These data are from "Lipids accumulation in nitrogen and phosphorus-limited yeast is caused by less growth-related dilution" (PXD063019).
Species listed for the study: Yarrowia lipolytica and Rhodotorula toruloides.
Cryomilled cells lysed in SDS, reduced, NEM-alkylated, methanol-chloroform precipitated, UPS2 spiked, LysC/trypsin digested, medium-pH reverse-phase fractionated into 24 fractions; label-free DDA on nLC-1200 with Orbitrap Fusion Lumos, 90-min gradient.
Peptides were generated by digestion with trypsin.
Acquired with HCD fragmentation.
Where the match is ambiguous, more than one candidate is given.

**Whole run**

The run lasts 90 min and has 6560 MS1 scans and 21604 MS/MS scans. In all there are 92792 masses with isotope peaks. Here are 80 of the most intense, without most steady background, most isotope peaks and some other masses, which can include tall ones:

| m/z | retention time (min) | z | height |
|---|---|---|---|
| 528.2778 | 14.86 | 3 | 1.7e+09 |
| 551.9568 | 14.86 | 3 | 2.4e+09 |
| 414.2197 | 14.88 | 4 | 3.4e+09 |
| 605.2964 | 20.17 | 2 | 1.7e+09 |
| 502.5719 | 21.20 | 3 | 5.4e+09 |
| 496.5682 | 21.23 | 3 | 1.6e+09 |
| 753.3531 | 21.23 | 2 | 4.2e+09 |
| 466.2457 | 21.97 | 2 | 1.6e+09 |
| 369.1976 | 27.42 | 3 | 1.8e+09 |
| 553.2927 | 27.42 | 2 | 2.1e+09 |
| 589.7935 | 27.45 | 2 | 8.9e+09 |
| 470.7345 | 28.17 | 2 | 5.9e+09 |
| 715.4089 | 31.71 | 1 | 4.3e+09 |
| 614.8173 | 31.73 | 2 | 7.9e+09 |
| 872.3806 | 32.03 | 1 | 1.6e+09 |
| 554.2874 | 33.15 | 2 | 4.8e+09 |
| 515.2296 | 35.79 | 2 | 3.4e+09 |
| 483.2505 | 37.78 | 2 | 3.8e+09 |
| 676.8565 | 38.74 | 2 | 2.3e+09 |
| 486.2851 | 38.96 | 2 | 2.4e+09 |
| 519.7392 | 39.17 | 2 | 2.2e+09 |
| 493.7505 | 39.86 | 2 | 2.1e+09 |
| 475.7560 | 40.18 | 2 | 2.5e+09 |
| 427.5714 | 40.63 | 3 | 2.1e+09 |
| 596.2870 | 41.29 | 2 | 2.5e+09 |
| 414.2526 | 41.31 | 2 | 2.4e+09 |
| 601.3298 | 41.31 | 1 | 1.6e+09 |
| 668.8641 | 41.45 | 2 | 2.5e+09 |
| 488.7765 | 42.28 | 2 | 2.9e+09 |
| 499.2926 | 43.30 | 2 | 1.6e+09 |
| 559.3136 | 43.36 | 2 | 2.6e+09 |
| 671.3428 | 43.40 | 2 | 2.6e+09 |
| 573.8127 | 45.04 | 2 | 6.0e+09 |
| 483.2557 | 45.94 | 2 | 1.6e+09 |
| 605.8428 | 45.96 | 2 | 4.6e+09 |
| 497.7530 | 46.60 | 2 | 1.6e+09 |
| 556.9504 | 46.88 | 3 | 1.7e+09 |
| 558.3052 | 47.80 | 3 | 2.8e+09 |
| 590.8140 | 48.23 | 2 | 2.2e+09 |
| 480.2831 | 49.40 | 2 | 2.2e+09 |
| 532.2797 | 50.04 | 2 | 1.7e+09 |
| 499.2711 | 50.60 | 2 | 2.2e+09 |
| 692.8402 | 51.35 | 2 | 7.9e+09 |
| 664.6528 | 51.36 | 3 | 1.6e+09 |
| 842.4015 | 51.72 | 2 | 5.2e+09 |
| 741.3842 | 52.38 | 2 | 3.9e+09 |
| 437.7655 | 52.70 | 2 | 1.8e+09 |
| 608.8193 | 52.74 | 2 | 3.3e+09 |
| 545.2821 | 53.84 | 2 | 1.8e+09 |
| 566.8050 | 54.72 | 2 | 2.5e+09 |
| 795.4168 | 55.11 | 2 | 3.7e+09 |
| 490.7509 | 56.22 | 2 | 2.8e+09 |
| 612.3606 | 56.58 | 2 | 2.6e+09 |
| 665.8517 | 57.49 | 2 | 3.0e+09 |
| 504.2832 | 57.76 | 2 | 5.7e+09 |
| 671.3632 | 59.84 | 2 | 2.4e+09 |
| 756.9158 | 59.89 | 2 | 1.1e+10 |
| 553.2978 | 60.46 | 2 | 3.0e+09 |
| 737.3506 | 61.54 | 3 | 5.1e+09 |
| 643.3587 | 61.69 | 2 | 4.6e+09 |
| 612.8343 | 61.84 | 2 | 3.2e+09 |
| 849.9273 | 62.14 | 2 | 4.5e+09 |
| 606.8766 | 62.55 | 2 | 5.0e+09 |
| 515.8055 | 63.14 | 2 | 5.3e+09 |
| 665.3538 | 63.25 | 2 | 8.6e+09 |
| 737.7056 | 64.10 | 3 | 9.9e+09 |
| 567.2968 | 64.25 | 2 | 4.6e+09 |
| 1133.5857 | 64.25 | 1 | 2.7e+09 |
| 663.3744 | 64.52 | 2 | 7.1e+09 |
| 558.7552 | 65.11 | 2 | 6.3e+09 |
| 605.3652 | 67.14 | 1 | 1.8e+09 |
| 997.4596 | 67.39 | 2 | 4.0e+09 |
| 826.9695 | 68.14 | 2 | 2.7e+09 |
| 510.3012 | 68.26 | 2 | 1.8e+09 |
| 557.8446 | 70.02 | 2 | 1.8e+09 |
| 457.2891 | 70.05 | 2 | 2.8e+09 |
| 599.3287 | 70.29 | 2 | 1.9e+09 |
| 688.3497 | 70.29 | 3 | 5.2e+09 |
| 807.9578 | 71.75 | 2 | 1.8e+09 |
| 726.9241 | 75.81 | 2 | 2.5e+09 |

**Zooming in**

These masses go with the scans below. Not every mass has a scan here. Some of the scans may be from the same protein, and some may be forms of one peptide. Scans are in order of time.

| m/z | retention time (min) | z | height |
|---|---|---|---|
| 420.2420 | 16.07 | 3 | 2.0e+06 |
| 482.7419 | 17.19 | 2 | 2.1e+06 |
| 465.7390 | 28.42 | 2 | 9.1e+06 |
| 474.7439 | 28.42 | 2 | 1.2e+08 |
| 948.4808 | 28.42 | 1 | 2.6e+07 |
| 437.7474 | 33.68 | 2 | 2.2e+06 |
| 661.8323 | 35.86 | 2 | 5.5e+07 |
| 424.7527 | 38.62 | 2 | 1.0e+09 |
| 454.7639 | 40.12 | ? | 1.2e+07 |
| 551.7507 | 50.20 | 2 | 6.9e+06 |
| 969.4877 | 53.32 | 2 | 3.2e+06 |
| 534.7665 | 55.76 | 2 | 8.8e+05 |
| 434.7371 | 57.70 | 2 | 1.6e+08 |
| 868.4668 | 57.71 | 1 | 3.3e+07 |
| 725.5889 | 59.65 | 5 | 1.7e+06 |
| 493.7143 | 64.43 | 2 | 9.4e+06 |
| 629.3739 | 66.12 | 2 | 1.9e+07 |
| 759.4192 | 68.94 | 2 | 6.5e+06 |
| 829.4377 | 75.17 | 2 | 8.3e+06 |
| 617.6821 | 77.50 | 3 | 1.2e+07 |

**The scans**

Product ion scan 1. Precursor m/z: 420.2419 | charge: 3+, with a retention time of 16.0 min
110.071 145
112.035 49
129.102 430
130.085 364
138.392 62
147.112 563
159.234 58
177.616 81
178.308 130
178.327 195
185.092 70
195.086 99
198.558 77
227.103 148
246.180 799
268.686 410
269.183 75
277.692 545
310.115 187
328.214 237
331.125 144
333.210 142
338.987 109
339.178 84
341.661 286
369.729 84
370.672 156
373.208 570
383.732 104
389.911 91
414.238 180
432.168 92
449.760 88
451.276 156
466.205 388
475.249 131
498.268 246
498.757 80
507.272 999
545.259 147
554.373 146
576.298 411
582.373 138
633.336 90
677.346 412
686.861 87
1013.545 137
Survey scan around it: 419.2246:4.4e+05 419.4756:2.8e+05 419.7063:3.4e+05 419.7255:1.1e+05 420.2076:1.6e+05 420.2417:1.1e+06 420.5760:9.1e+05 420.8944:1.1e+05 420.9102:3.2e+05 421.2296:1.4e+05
Matched peaks: y1 (147.112); y2 (246.180); y4 (475.249); y5 (576.298); y6 (677.346); y6++ (339.178); b5 (582.373); b8++ (449.760); b9 (1013.545); b9++ (507.272); y1-H2O (129.102); y1-NH3 (130.085); b4-H2O (451.276); b6-H2O++ (333.210); b7-H2O++ (383.732); b9-H2O++ (498.268); b9-NH3++ (498.757); a5 (554.373); p-H2O+++ (414.238); internal PS (185.092); internal TND (331.125)
Rank 1: RKPSLTTNDVK - good, 95%
Source protein: RHTO0S14e04346g1_1 (RHTO0S_14e04346g, A0A061BC31)

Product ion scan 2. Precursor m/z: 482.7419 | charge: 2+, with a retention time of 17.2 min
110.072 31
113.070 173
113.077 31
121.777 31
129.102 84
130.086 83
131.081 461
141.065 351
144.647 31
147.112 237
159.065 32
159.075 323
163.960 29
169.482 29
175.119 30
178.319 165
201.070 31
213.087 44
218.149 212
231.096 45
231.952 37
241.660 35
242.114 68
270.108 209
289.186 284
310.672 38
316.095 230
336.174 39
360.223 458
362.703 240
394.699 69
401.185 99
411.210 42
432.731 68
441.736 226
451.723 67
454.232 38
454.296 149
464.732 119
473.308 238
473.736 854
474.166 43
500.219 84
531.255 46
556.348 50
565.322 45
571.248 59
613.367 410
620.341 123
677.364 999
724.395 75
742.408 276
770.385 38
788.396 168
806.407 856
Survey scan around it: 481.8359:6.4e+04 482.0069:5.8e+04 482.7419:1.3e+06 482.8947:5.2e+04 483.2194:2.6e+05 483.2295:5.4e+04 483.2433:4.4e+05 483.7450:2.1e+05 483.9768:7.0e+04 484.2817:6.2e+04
Matched peaks: y1 (147.112); y2 (218.149); y3 (289.186); y4 (360.223); y5 (473.308); y6 (620.341); y6++ (310.672); y7 (677.364); y8 (806.407); y9++ (454.232); b2 (159.075); y1-H2O (129.102); y1-NH3 (130.086); y6-CH4SO (556.348); y7-CH4SO (613.367); y8-CH4SO (742.408); y8-H2O (788.396); y8-H2O++ (394.699); b2-H2O (141.065); b3-H2O (270.108); b5-H2O (474.166); a2 (131.081); p-H2O++ (473.736); internal TE-H2O (213.087); internal TE (231.096)
Rank 1: GTEGM(+15.99)IAAAK - firm, 99%
Source protein: CTP synthase (RHTO0S_04e04390g, A0A061AP86)

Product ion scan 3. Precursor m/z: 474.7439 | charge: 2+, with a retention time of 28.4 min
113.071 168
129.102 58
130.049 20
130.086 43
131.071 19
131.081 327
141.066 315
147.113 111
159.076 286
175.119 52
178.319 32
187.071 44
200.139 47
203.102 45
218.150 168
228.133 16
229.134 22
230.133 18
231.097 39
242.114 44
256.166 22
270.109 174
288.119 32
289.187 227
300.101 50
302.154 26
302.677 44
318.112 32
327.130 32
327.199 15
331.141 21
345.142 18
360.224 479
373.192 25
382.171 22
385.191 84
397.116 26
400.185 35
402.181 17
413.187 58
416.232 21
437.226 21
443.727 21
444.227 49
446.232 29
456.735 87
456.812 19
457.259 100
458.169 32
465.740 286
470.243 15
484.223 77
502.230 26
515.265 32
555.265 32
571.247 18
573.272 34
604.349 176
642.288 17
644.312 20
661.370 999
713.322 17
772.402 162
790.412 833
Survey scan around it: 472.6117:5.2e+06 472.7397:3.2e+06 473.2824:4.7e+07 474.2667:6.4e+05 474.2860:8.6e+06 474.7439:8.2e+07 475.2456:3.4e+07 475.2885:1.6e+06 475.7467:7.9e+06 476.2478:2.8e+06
Against scan 2, this peptide measures about 16.00 Da lighter. Recurring here: scan 2's b2, y1, y2, y3 and y4. Shifted by that mass, divided by the ion's charge: that scan's y6 to 604.349, y6++ to 302.677, y7 to 661.370, y8 to 790.412, y9++ to 446.232.
Matched peaks: y1 (147.113); y2 (218.150); y3 (289.187); y4 (360.224); y6 (604.349); y6++ (302.677); y7 (661.370); y8 (790.412); y9++ (446.232); b2 (159.076); b3 (288.119); b4 (345.142); y1-H2O (129.102); y1-NH3 (130.086); y2-H2O (200.139); y8-H2O (772.402); y9-H2O++ (437.226); b2-H2O (141.066); b3-H2O (270.109); b4-H2O (327.130); b5-H2O (458.169); b7-H2O (642.288); b8-H2O (713.322); a2 (131.081); p-H2O++ (465.740); internal EG (187.071); internal TE-CO (203.102); internal TE (231.097); internal IAA (256.166); internal EGM-H2O (300.101); internal GMI (302.154); internal EGM (318.112); internal GMIA (373.192)
Rank 1: GTEGMIAAAK - firm, 99%
Source protein: CTP synthase (RHTO0S_04e04390g, A0A061AP86)

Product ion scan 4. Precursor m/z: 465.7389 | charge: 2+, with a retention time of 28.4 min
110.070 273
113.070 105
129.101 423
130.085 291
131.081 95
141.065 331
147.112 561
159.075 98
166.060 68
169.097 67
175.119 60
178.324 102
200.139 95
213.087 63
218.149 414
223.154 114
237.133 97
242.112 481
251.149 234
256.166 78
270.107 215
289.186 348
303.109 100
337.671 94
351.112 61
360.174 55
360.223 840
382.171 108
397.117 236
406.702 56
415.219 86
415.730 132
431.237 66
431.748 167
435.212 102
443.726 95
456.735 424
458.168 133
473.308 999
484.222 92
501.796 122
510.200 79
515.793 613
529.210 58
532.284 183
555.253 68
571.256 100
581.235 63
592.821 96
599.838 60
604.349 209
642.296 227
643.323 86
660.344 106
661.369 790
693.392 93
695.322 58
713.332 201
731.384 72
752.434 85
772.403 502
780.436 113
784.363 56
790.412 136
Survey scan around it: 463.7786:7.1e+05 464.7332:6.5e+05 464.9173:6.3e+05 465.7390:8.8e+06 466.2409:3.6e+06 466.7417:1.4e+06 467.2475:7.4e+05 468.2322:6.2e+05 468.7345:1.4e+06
Compared with scan 3, this peptide measures about 18.01 Da lighter. Shared peaks include scan 3's y1, y2, y3, y4, y6, y7 and y8. Shifted by that mass: scan 3's b2 to 141.065, b3 to 270.107.
Matched peaks: y1 (147.112); y2 (218.149); y3 (289.186); y4 (360.223); y5 (473.308); y6 (604.349); y7 (661.369); y8 (790.412); b2 (141.065); b3 (270.107); b5 (458.168); b6 (571.256); b7 (642.296); b8 (713.332); b9 (784.363); y1-H2O (129.101); y1-NH3 (130.085); y2-H2O (200.139); y8-H2O (772.403); b8-H2O (695.322); a2 (113.070); a3 (242.112); p-H2O++ (456.735); internal T(-18.01)E (213.087); internal IAA (256.166)
Rank 1: GT(-18.01)EGMIAAAK - fair, 75%; or GTE(-18.01)GMIAAAK - speculative, 15%
The fragments leave the site open.
Source protein: CTP synthase (RHTO0S_04e04390g, A0A061AP86)

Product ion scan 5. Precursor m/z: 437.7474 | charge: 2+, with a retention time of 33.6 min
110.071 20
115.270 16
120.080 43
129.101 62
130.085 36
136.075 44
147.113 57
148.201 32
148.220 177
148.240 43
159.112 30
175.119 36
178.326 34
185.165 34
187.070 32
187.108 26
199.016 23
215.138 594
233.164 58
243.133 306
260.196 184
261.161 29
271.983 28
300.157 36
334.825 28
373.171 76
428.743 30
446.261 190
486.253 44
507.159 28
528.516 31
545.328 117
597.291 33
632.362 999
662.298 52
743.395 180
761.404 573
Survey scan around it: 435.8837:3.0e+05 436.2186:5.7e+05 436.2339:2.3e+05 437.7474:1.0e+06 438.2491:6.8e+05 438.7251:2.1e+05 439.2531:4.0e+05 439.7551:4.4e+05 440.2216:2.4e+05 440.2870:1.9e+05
Matched peaks: y1 (147.113); y2 (260.196); y4 (446.261); y5 (545.328); y6 (632.362); y7 (761.404); b2 (243.133); b5 (486.253); y1-H2O (129.101); y1-NH3 (130.085); y7-H2O (743.395); b6-H2O (597.291); a2 (215.138); p-H2O++ (428.743); internal SV-CO (159.112); internal GE (187.070); internal SV (187.108); internal GEL (300.157); internal ESVG (373.171)
Rank 1: IESVGELK - firm, 98%
Source protein: ATP synthase subunit 4 (FGENESH: predicted gene_6.276, A0A0K3CEX5)

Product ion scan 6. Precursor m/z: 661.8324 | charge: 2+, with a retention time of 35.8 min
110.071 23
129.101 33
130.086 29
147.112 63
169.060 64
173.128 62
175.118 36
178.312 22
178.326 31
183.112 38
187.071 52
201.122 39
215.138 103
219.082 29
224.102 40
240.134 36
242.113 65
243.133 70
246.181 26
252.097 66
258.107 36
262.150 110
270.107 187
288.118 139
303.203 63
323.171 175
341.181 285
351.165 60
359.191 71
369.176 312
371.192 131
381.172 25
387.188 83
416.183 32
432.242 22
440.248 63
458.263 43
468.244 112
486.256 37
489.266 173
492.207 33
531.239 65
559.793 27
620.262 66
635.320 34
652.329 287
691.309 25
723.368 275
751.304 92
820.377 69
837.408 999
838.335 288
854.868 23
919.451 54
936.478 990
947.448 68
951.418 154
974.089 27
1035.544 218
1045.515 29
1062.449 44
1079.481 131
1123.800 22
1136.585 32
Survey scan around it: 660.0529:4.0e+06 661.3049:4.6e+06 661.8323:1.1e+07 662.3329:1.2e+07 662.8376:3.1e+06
Matched peaks: y1 (147.112); y2 (246.181); y3 (303.203); y4 (432.242); y5 (489.266); y6 (652.329); y7 (723.368); y8 (837.408); y9 (936.478); y10 (1035.544); y11 (1136.585); b2 (187.071); b3 (288.118); b4 (387.188); b5 (486.256); y1-H2O (129.101); y1-NH3 (130.086); y8-NH3 (820.377); y9-NH3 (919.451); y11-H2O++ (559.793); b2-H2O (169.060); b3-H2O (270.107); b4-H2O (369.176); b5-H2O (468.244); a4 (359.191); a5 (458.263); internal TV-CO (173.128); internal TV-H2O (183.112); internal TV (201.122)
Rank 1: EGTVVNAYGEGVK - firm, 99%
Source protein: SacI homology domain-domain containing protein (FGENESH: predicted gene_7.346, A0A0K3CHX6)

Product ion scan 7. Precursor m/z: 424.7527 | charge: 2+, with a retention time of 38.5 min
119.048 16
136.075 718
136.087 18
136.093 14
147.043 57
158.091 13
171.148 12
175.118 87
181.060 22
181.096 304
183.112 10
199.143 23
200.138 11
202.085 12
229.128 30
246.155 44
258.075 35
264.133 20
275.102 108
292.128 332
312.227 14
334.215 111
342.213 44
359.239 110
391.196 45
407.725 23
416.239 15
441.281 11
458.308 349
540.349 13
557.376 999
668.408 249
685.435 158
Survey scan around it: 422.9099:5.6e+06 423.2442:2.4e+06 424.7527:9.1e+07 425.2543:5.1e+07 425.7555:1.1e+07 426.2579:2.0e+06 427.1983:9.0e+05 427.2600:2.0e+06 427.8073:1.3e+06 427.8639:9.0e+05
Matched peaks: y1 (175.118); y2 (246.155); y4 (458.308); y5 (557.376); y6 (685.435); b2 (292.128); b3 (391.196); y1-NH3 (158.091); y2-NH3 (229.128); y4-NH3 (441.281); y5-NH3 (540.349); y6-NH3 (668.408); b2-NH3 (275.102); a2 (264.133); p-NH3++ (416.239); internal VLV (312.227); imm Y (136.075)
Rank 1: YQVLVAR - fair, 65%; or QYVLVAR - speculative, 10%
Two adjacent residues could be the other way round.

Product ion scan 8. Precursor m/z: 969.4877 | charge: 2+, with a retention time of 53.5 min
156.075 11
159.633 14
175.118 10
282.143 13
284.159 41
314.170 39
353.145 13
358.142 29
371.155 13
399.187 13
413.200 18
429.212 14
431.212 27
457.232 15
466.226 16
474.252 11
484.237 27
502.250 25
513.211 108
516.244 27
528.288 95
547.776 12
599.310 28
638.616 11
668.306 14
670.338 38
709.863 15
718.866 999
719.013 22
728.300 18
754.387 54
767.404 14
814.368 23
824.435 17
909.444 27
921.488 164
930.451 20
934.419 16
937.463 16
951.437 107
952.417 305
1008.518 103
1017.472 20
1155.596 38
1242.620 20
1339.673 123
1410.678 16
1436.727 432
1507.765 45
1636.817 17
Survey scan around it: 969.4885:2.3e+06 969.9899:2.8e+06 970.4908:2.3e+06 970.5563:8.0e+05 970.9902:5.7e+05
Matched peaks: y1 (175.118); y4 (528.288); y7 (767.404); y8 (824.435); y9 (921.488); y10 (1008.518); y11 (1155.596); y12 (1242.620); y13++ (670.338); y14 (1436.727); y14++ (718.866); y15++ (754.387); y16 (1636.817); b4 (431.212); b5 (502.250); b6 (599.310); b9 (930.451); b10 (1017.472); b14 (1339.673); b15 (1410.678); b16 (1507.765); y14-H2O++ (709.863); b3-H2O (284.159); b4-H2O (413.200); b5-H2O (484.237); a5 (474.252); internal PPS (282.143); internal LEA (314.170); internal PPSF (429.212); internal PPSFS (516.244)
Rank 1: STLEAPPSFSPGPAAPQQR - firm, 99%
Source protein: FGENESH: predicted gene_8.469 protein (FGENESH: predicted gene_8.469, A0A0K3CIG6)

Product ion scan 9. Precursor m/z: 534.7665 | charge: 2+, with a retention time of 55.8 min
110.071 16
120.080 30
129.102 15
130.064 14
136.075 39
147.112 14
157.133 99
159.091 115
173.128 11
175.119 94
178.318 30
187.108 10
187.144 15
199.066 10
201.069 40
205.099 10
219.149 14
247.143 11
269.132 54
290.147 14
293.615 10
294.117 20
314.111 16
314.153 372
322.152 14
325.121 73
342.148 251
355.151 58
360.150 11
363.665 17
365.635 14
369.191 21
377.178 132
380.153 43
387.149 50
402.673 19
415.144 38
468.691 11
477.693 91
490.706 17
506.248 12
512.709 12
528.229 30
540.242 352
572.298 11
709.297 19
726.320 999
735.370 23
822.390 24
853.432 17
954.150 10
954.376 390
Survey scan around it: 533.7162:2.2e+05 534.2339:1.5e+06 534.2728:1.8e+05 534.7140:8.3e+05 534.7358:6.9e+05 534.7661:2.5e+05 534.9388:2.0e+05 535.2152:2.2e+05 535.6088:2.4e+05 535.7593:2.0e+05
Matched peaks: no ion series assigned
Rank 1: unidentified

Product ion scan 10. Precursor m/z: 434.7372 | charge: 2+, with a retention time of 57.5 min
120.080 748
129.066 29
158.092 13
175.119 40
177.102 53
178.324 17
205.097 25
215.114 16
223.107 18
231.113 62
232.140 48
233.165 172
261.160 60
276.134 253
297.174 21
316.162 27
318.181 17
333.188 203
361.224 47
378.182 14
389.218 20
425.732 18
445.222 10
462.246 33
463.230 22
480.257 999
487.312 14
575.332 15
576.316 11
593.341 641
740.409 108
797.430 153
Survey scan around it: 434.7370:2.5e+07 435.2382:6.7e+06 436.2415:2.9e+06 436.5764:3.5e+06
Matched peaks: y1 (175.119); y2 (232.140); y3 (333.188); y4 (480.257); y5 (593.341); y5++ (297.174); y6 (740.409); y7 (797.430); b2 (129.066); b3 (276.134); b4 (389.218); y1-NH3 (158.092); y2-NH3 (215.114); y3-NH3 (316.162); y4-H2O (462.246); y4-NH3 (463.230); y5-H2O (575.332); y5-NH3 (576.316); a4 (361.224); p-H2O++ (425.732); internal GF-CO (177.102); internal GF (205.097); internal FL-CO (233.165); internal FL (261.160); internal GFL (318.181); imm F (120.080)
Rank 1: AGFLFTGR - firm, 99%
Source protein: CTP synthase (RHTO0S_04e04390g, A0A061AP86)

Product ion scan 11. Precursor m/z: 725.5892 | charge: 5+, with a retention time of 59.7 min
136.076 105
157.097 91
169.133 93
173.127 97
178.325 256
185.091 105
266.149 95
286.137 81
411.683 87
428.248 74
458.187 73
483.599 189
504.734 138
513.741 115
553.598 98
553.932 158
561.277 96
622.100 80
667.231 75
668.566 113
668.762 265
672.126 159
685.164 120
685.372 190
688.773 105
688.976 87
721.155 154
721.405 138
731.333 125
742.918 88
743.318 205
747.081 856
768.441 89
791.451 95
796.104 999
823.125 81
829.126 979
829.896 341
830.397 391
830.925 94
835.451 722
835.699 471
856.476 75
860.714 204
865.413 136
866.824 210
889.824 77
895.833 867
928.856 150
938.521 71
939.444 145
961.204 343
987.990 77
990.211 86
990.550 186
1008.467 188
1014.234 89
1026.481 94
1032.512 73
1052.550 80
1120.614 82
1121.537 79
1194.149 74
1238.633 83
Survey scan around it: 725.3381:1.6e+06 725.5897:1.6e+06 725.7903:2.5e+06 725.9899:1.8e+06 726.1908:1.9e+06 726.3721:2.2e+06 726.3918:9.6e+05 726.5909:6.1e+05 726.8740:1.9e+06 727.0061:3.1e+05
Matched peaks: y7 (768.441); y14+++ (483.599); y21+++ (747.081); y22+++ (796.104); y23+++ (829.126); y24+++ (866.824); y25+++ (895.833); y26+++ (928.856); y27+++ (961.204); y28+++ (990.211); y32^5 (668.566); y33^5 (688.773); b2 (185.091); b3 (286.137); b8 (743.318); b10 (939.444); b11 (1026.481); b13 (1238.633); b11-H2O (1008.467); b12-H2O (1121.537); a2 (157.097); internal PSDAS (458.187); y32^5 isotope (668.762); y33^5 isotope (688.976); y28+++ isotope (990.550)
Rank 1: SPTPSDASPVSIVFPSRPQPKPPQASLSPRPPSSK - good, 85%
Source protein: Proteophosphoglycan ppg4 (FGENESH: predicted gene_1.600, A0A0K3C508)

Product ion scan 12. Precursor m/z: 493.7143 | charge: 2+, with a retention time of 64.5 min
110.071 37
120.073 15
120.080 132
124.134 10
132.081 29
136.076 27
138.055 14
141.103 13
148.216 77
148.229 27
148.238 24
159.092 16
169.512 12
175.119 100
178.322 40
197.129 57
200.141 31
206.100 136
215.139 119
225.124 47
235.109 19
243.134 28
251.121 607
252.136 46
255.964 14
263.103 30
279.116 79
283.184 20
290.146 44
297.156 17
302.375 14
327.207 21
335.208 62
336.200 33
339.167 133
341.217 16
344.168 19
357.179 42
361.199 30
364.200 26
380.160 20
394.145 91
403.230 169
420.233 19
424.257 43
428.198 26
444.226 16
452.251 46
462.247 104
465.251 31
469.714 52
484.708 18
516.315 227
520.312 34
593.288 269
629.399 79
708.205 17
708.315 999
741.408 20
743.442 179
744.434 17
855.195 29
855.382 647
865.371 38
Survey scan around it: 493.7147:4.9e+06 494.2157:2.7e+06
Matched peaks: y1 (175.119); y2 (361.199); y3 (462.247); y4 (593.288); y5 (708.315); y6 (855.382); y6++ (428.198); b2 (279.116); b3 (394.145); a2 (251.121); p-H2O++ (484.708); internal FD-CO (235.109); internal FD (263.103); imm F (120.080); imm W (159.092)
Rank 1: MFDMTWR - firm, 99%
Source protein: BY PROTMAP: gi|472583522|gb|EMS21155.1| TGF beta receptor associated protein [Rhodosporidium toruloides NP11] gi|647396884|emb|CDR39543.1| RHTO0S04e06238g1_1 [Rhodosporidium toruloides] (FGENESH: predicted gene_1.260, A0A0K3C490)

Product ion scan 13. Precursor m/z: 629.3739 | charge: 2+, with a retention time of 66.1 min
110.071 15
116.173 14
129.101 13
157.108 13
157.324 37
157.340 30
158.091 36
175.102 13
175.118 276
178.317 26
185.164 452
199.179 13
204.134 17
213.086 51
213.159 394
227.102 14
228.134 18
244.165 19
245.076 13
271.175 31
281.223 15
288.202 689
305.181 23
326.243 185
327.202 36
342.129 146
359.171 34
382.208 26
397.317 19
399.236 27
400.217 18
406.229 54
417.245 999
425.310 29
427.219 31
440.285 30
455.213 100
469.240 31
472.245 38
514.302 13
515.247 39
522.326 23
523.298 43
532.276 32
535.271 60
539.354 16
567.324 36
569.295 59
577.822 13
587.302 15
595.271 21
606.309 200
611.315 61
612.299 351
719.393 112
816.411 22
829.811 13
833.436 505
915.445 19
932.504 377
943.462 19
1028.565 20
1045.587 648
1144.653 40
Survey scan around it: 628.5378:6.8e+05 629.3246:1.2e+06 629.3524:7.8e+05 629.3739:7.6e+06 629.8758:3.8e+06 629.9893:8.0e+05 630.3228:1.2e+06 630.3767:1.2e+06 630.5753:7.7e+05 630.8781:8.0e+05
Matched peaks: y2 (204.134); y3 (305.181); y4 (406.229); y5 (535.271); y6 (606.309); y7 (719.393); y8 (833.436); y9 (932.504); y10 (1045.587); y10++ (523.298); y11 (1144.653); b2 (213.159); b3 (326.243); b4 (425.310); b5 (539.354); y1-H2O (129.101); y8-NH3 (816.411); y10-NH3 (1028.565); b5-NH3 (522.326); a2 (185.164); a4 (397.317); internal NL (228.134); internal LVN (327.202); internal LVNL (440.285)
Rank 1: LVLVNLAETTGK - firm, 99%
Source protein: SacI homology domain-domain containing protein (FGENESH: predicted gene_7.346, A0A0K3CHX6)

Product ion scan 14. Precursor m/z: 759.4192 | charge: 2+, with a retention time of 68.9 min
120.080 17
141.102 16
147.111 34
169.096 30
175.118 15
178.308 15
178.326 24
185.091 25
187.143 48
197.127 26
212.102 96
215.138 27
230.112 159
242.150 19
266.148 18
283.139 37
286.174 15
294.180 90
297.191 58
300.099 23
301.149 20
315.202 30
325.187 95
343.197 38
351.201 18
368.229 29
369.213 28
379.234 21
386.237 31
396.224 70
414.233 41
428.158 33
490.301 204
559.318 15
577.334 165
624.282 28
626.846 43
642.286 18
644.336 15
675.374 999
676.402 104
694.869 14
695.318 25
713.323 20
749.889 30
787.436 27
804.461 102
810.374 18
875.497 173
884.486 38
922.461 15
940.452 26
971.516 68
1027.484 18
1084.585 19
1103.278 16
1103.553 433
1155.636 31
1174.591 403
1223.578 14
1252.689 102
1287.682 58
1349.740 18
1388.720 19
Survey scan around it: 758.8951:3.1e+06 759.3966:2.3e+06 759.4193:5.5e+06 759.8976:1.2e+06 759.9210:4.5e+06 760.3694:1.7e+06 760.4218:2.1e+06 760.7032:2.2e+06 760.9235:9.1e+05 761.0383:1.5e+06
Matched peaks: y1 (175.118); y6 (787.436); y7 (884.486); y8 (971.516); y9 (1084.585); y10 (1155.636); y11 (1252.689); y11++ (626.846); y12 (1349.740); y12++ (675.374); b2 (169.096); b3 (266.148); a2 (141.102); internal PAIS (369.213); internal PPAI (379.234)
Rank 1: PAPPAISPLEQLER - firm, 99%
Source protein: FGENESH: predicted gene_8.469 protein (FGENESH: predicted gene_8.469, A0A0K3CIG6)

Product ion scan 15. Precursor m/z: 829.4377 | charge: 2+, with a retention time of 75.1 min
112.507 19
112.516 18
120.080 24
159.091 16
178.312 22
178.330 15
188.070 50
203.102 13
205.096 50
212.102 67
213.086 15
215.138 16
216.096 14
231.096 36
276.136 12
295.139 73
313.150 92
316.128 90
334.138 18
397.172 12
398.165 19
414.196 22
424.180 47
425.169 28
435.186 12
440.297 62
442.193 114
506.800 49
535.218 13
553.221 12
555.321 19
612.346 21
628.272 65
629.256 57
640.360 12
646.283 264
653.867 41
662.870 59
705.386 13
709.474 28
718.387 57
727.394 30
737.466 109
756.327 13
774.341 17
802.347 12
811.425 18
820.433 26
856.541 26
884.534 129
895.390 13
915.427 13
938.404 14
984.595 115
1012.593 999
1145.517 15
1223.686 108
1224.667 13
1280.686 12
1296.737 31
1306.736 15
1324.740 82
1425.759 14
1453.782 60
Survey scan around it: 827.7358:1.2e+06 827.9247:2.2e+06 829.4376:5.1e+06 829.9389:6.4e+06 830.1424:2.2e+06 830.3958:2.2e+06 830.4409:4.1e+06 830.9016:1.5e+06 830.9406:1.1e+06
Matched peaks: y1 (205.096); y2 (334.138); y3 (435.186); y5 (646.283); y6 (774.341); b4 (440.297); b7 (737.466); b8 (884.534); b9 (1012.593); b9++ (506.800); b10++ (555.321); b11 (1223.686); b11++ (612.346); b12 (1324.740); b12++ (662.870); b13 (1453.782); b13++ (727.394); y2-H2O (316.128); y5-H2O (628.272); y5-NH3 (629.256); y6-H2O (756.327); b12-H2O (1306.736); b12-H2O++ (653.867); b13-H2O++ (718.387); a7 (709.474); a8 (856.541); a9 (984.595); a12 (1296.737); p-H2O++ (820.433); internal TE-CO (203.102); internal PN (212.102); internal TE-H2O (213.086); internal NT (216.096); internal TE (231.096); internal FQ (276.136); internal PNT-H2O (295.139); internal PNT (313.150); internal PNTE (442.193); imm F (120.080); imm W (159.091)
Rank 1: LGLRPTVFQPNTEW - firm, 99%
Source protein: CTP synthase (RHTO0S_04e04390g, A0A061AP86)

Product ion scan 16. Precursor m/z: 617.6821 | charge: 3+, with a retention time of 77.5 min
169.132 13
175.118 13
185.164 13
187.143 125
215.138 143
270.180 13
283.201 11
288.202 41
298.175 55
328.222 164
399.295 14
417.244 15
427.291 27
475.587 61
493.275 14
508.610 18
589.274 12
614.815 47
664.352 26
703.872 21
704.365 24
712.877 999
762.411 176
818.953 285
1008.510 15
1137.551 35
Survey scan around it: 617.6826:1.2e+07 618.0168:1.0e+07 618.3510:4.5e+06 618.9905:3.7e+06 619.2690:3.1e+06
Matched peaks: y1 (175.118); y2 (288.202); y13++ (762.411); y13+++ (508.610); b3 (328.222); b13++ (704.365)
Rank 1: LLTDLASYDTVSKRIR - speculative, 30%; or LTLDLASYDTVSKRIR - speculative, 10%
Two adjacent residues could be the other way round.
Source protein: FYVE zinc finger-domain containing protein (AAT19DRAFT_15448, A0A2T0A781), if the peptide is right

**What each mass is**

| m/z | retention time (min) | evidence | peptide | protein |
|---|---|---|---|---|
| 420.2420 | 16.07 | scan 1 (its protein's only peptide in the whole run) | RKPSLTTNDVK | RHTO0S14e04346g1_1 (A0A061BC31) (rests on one peptide) |
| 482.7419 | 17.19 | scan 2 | GTEGM(+15.99)IAAAK | CTP synthase (A0A061AP86) |
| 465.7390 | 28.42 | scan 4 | GT(-18.01)EGMIAAAK (site uncertain) | CTP synthase (A0A061AP86) |
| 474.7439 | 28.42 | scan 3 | GTEGMIAAAK | CTP synthase (A0A061AP86) |
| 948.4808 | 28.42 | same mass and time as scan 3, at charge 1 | GTEGMIAAAK | CTP synthase (A0A061AP86) |
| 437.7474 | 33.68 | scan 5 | IESVGELK | ATP synthase subunit 4 (A0A0K3CEX5) |
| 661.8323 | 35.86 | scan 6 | EGTVVNAYGEGVK | SacI homology domain-domain containing protein (A0A0K3CHX6) |
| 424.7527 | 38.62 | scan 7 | YQVLVAR (uncertain) | - |
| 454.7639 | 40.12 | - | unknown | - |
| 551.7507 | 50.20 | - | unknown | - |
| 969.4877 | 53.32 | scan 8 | STLEAPPSFSPGPAAPQQR | FGENESH: predicted gene_8.469 protein (A0A0K3CIG6) |
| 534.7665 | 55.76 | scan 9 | unknown | - |
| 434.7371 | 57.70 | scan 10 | AGFLFTGR | CTP synthase (A0A061AP86) |
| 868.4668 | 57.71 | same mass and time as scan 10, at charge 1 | AGFLFTGR | CTP synthase (A0A061AP86) |
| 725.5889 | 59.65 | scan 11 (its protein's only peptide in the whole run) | SPTPSDASPVSIVFPSRPQPKPPQASLSPRPPSSK | Proteophosphoglycan ppg4 (A0A0K3C508) (rests on one peptide) |
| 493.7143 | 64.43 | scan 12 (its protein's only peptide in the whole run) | MFDMTWR | BY PROTMAP: gi|472583522|gb|EMS21155.1| TGF beta receptor associated protein [Rhodosporidium toruloides NP11] gi|647396884|emb|CDR39543.1| RHTO0S04e06238g1_1 [Rhodosporidium toruloides] (A0A0K3C490) (rests on one peptide) |
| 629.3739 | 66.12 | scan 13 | LVLVNLAETTGK | SacI homology domain-domain containing protein (A0A0K3CHX6) |
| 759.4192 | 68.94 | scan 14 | PAPPAISPLEQLER | FGENESH: predicted gene_8.469 protein (A0A0K3CIG6) |
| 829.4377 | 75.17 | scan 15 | LGLRPTVFQPNTEW | CTP synthase (A0A061AP86) |
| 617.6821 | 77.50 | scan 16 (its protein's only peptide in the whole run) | LLTDLASYDTVSKRIR (only a guess) | FYVE zinc finger-domain containing protein (A0A2T0A781), if the peptide is right (rests on one peptide) |

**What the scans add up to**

- Scans 2, 3, 4, 10 and 15: 3 peptides of CTP synthase (RHTO0S_04e04390g, A0A061AP86). These scans cover residues 382-391, 455-468 and 502-509 of its 600 residues.
- Scans 6 and 13: 2 peptides of SacI homology domain-domain containing protein (FGENESH: predicted gene_7.346, A0A0K3CHX6). These scans cover residues 500-524 of its 993 residues.
- Scans 8 and 14: 2 peptides of FGENESH: predicted gene_8.469 protein (FGENESH: predicted gene_8.469, A0A0K3CIG6). These scans cover residues 248-266 and 480-493 of its 745 residues.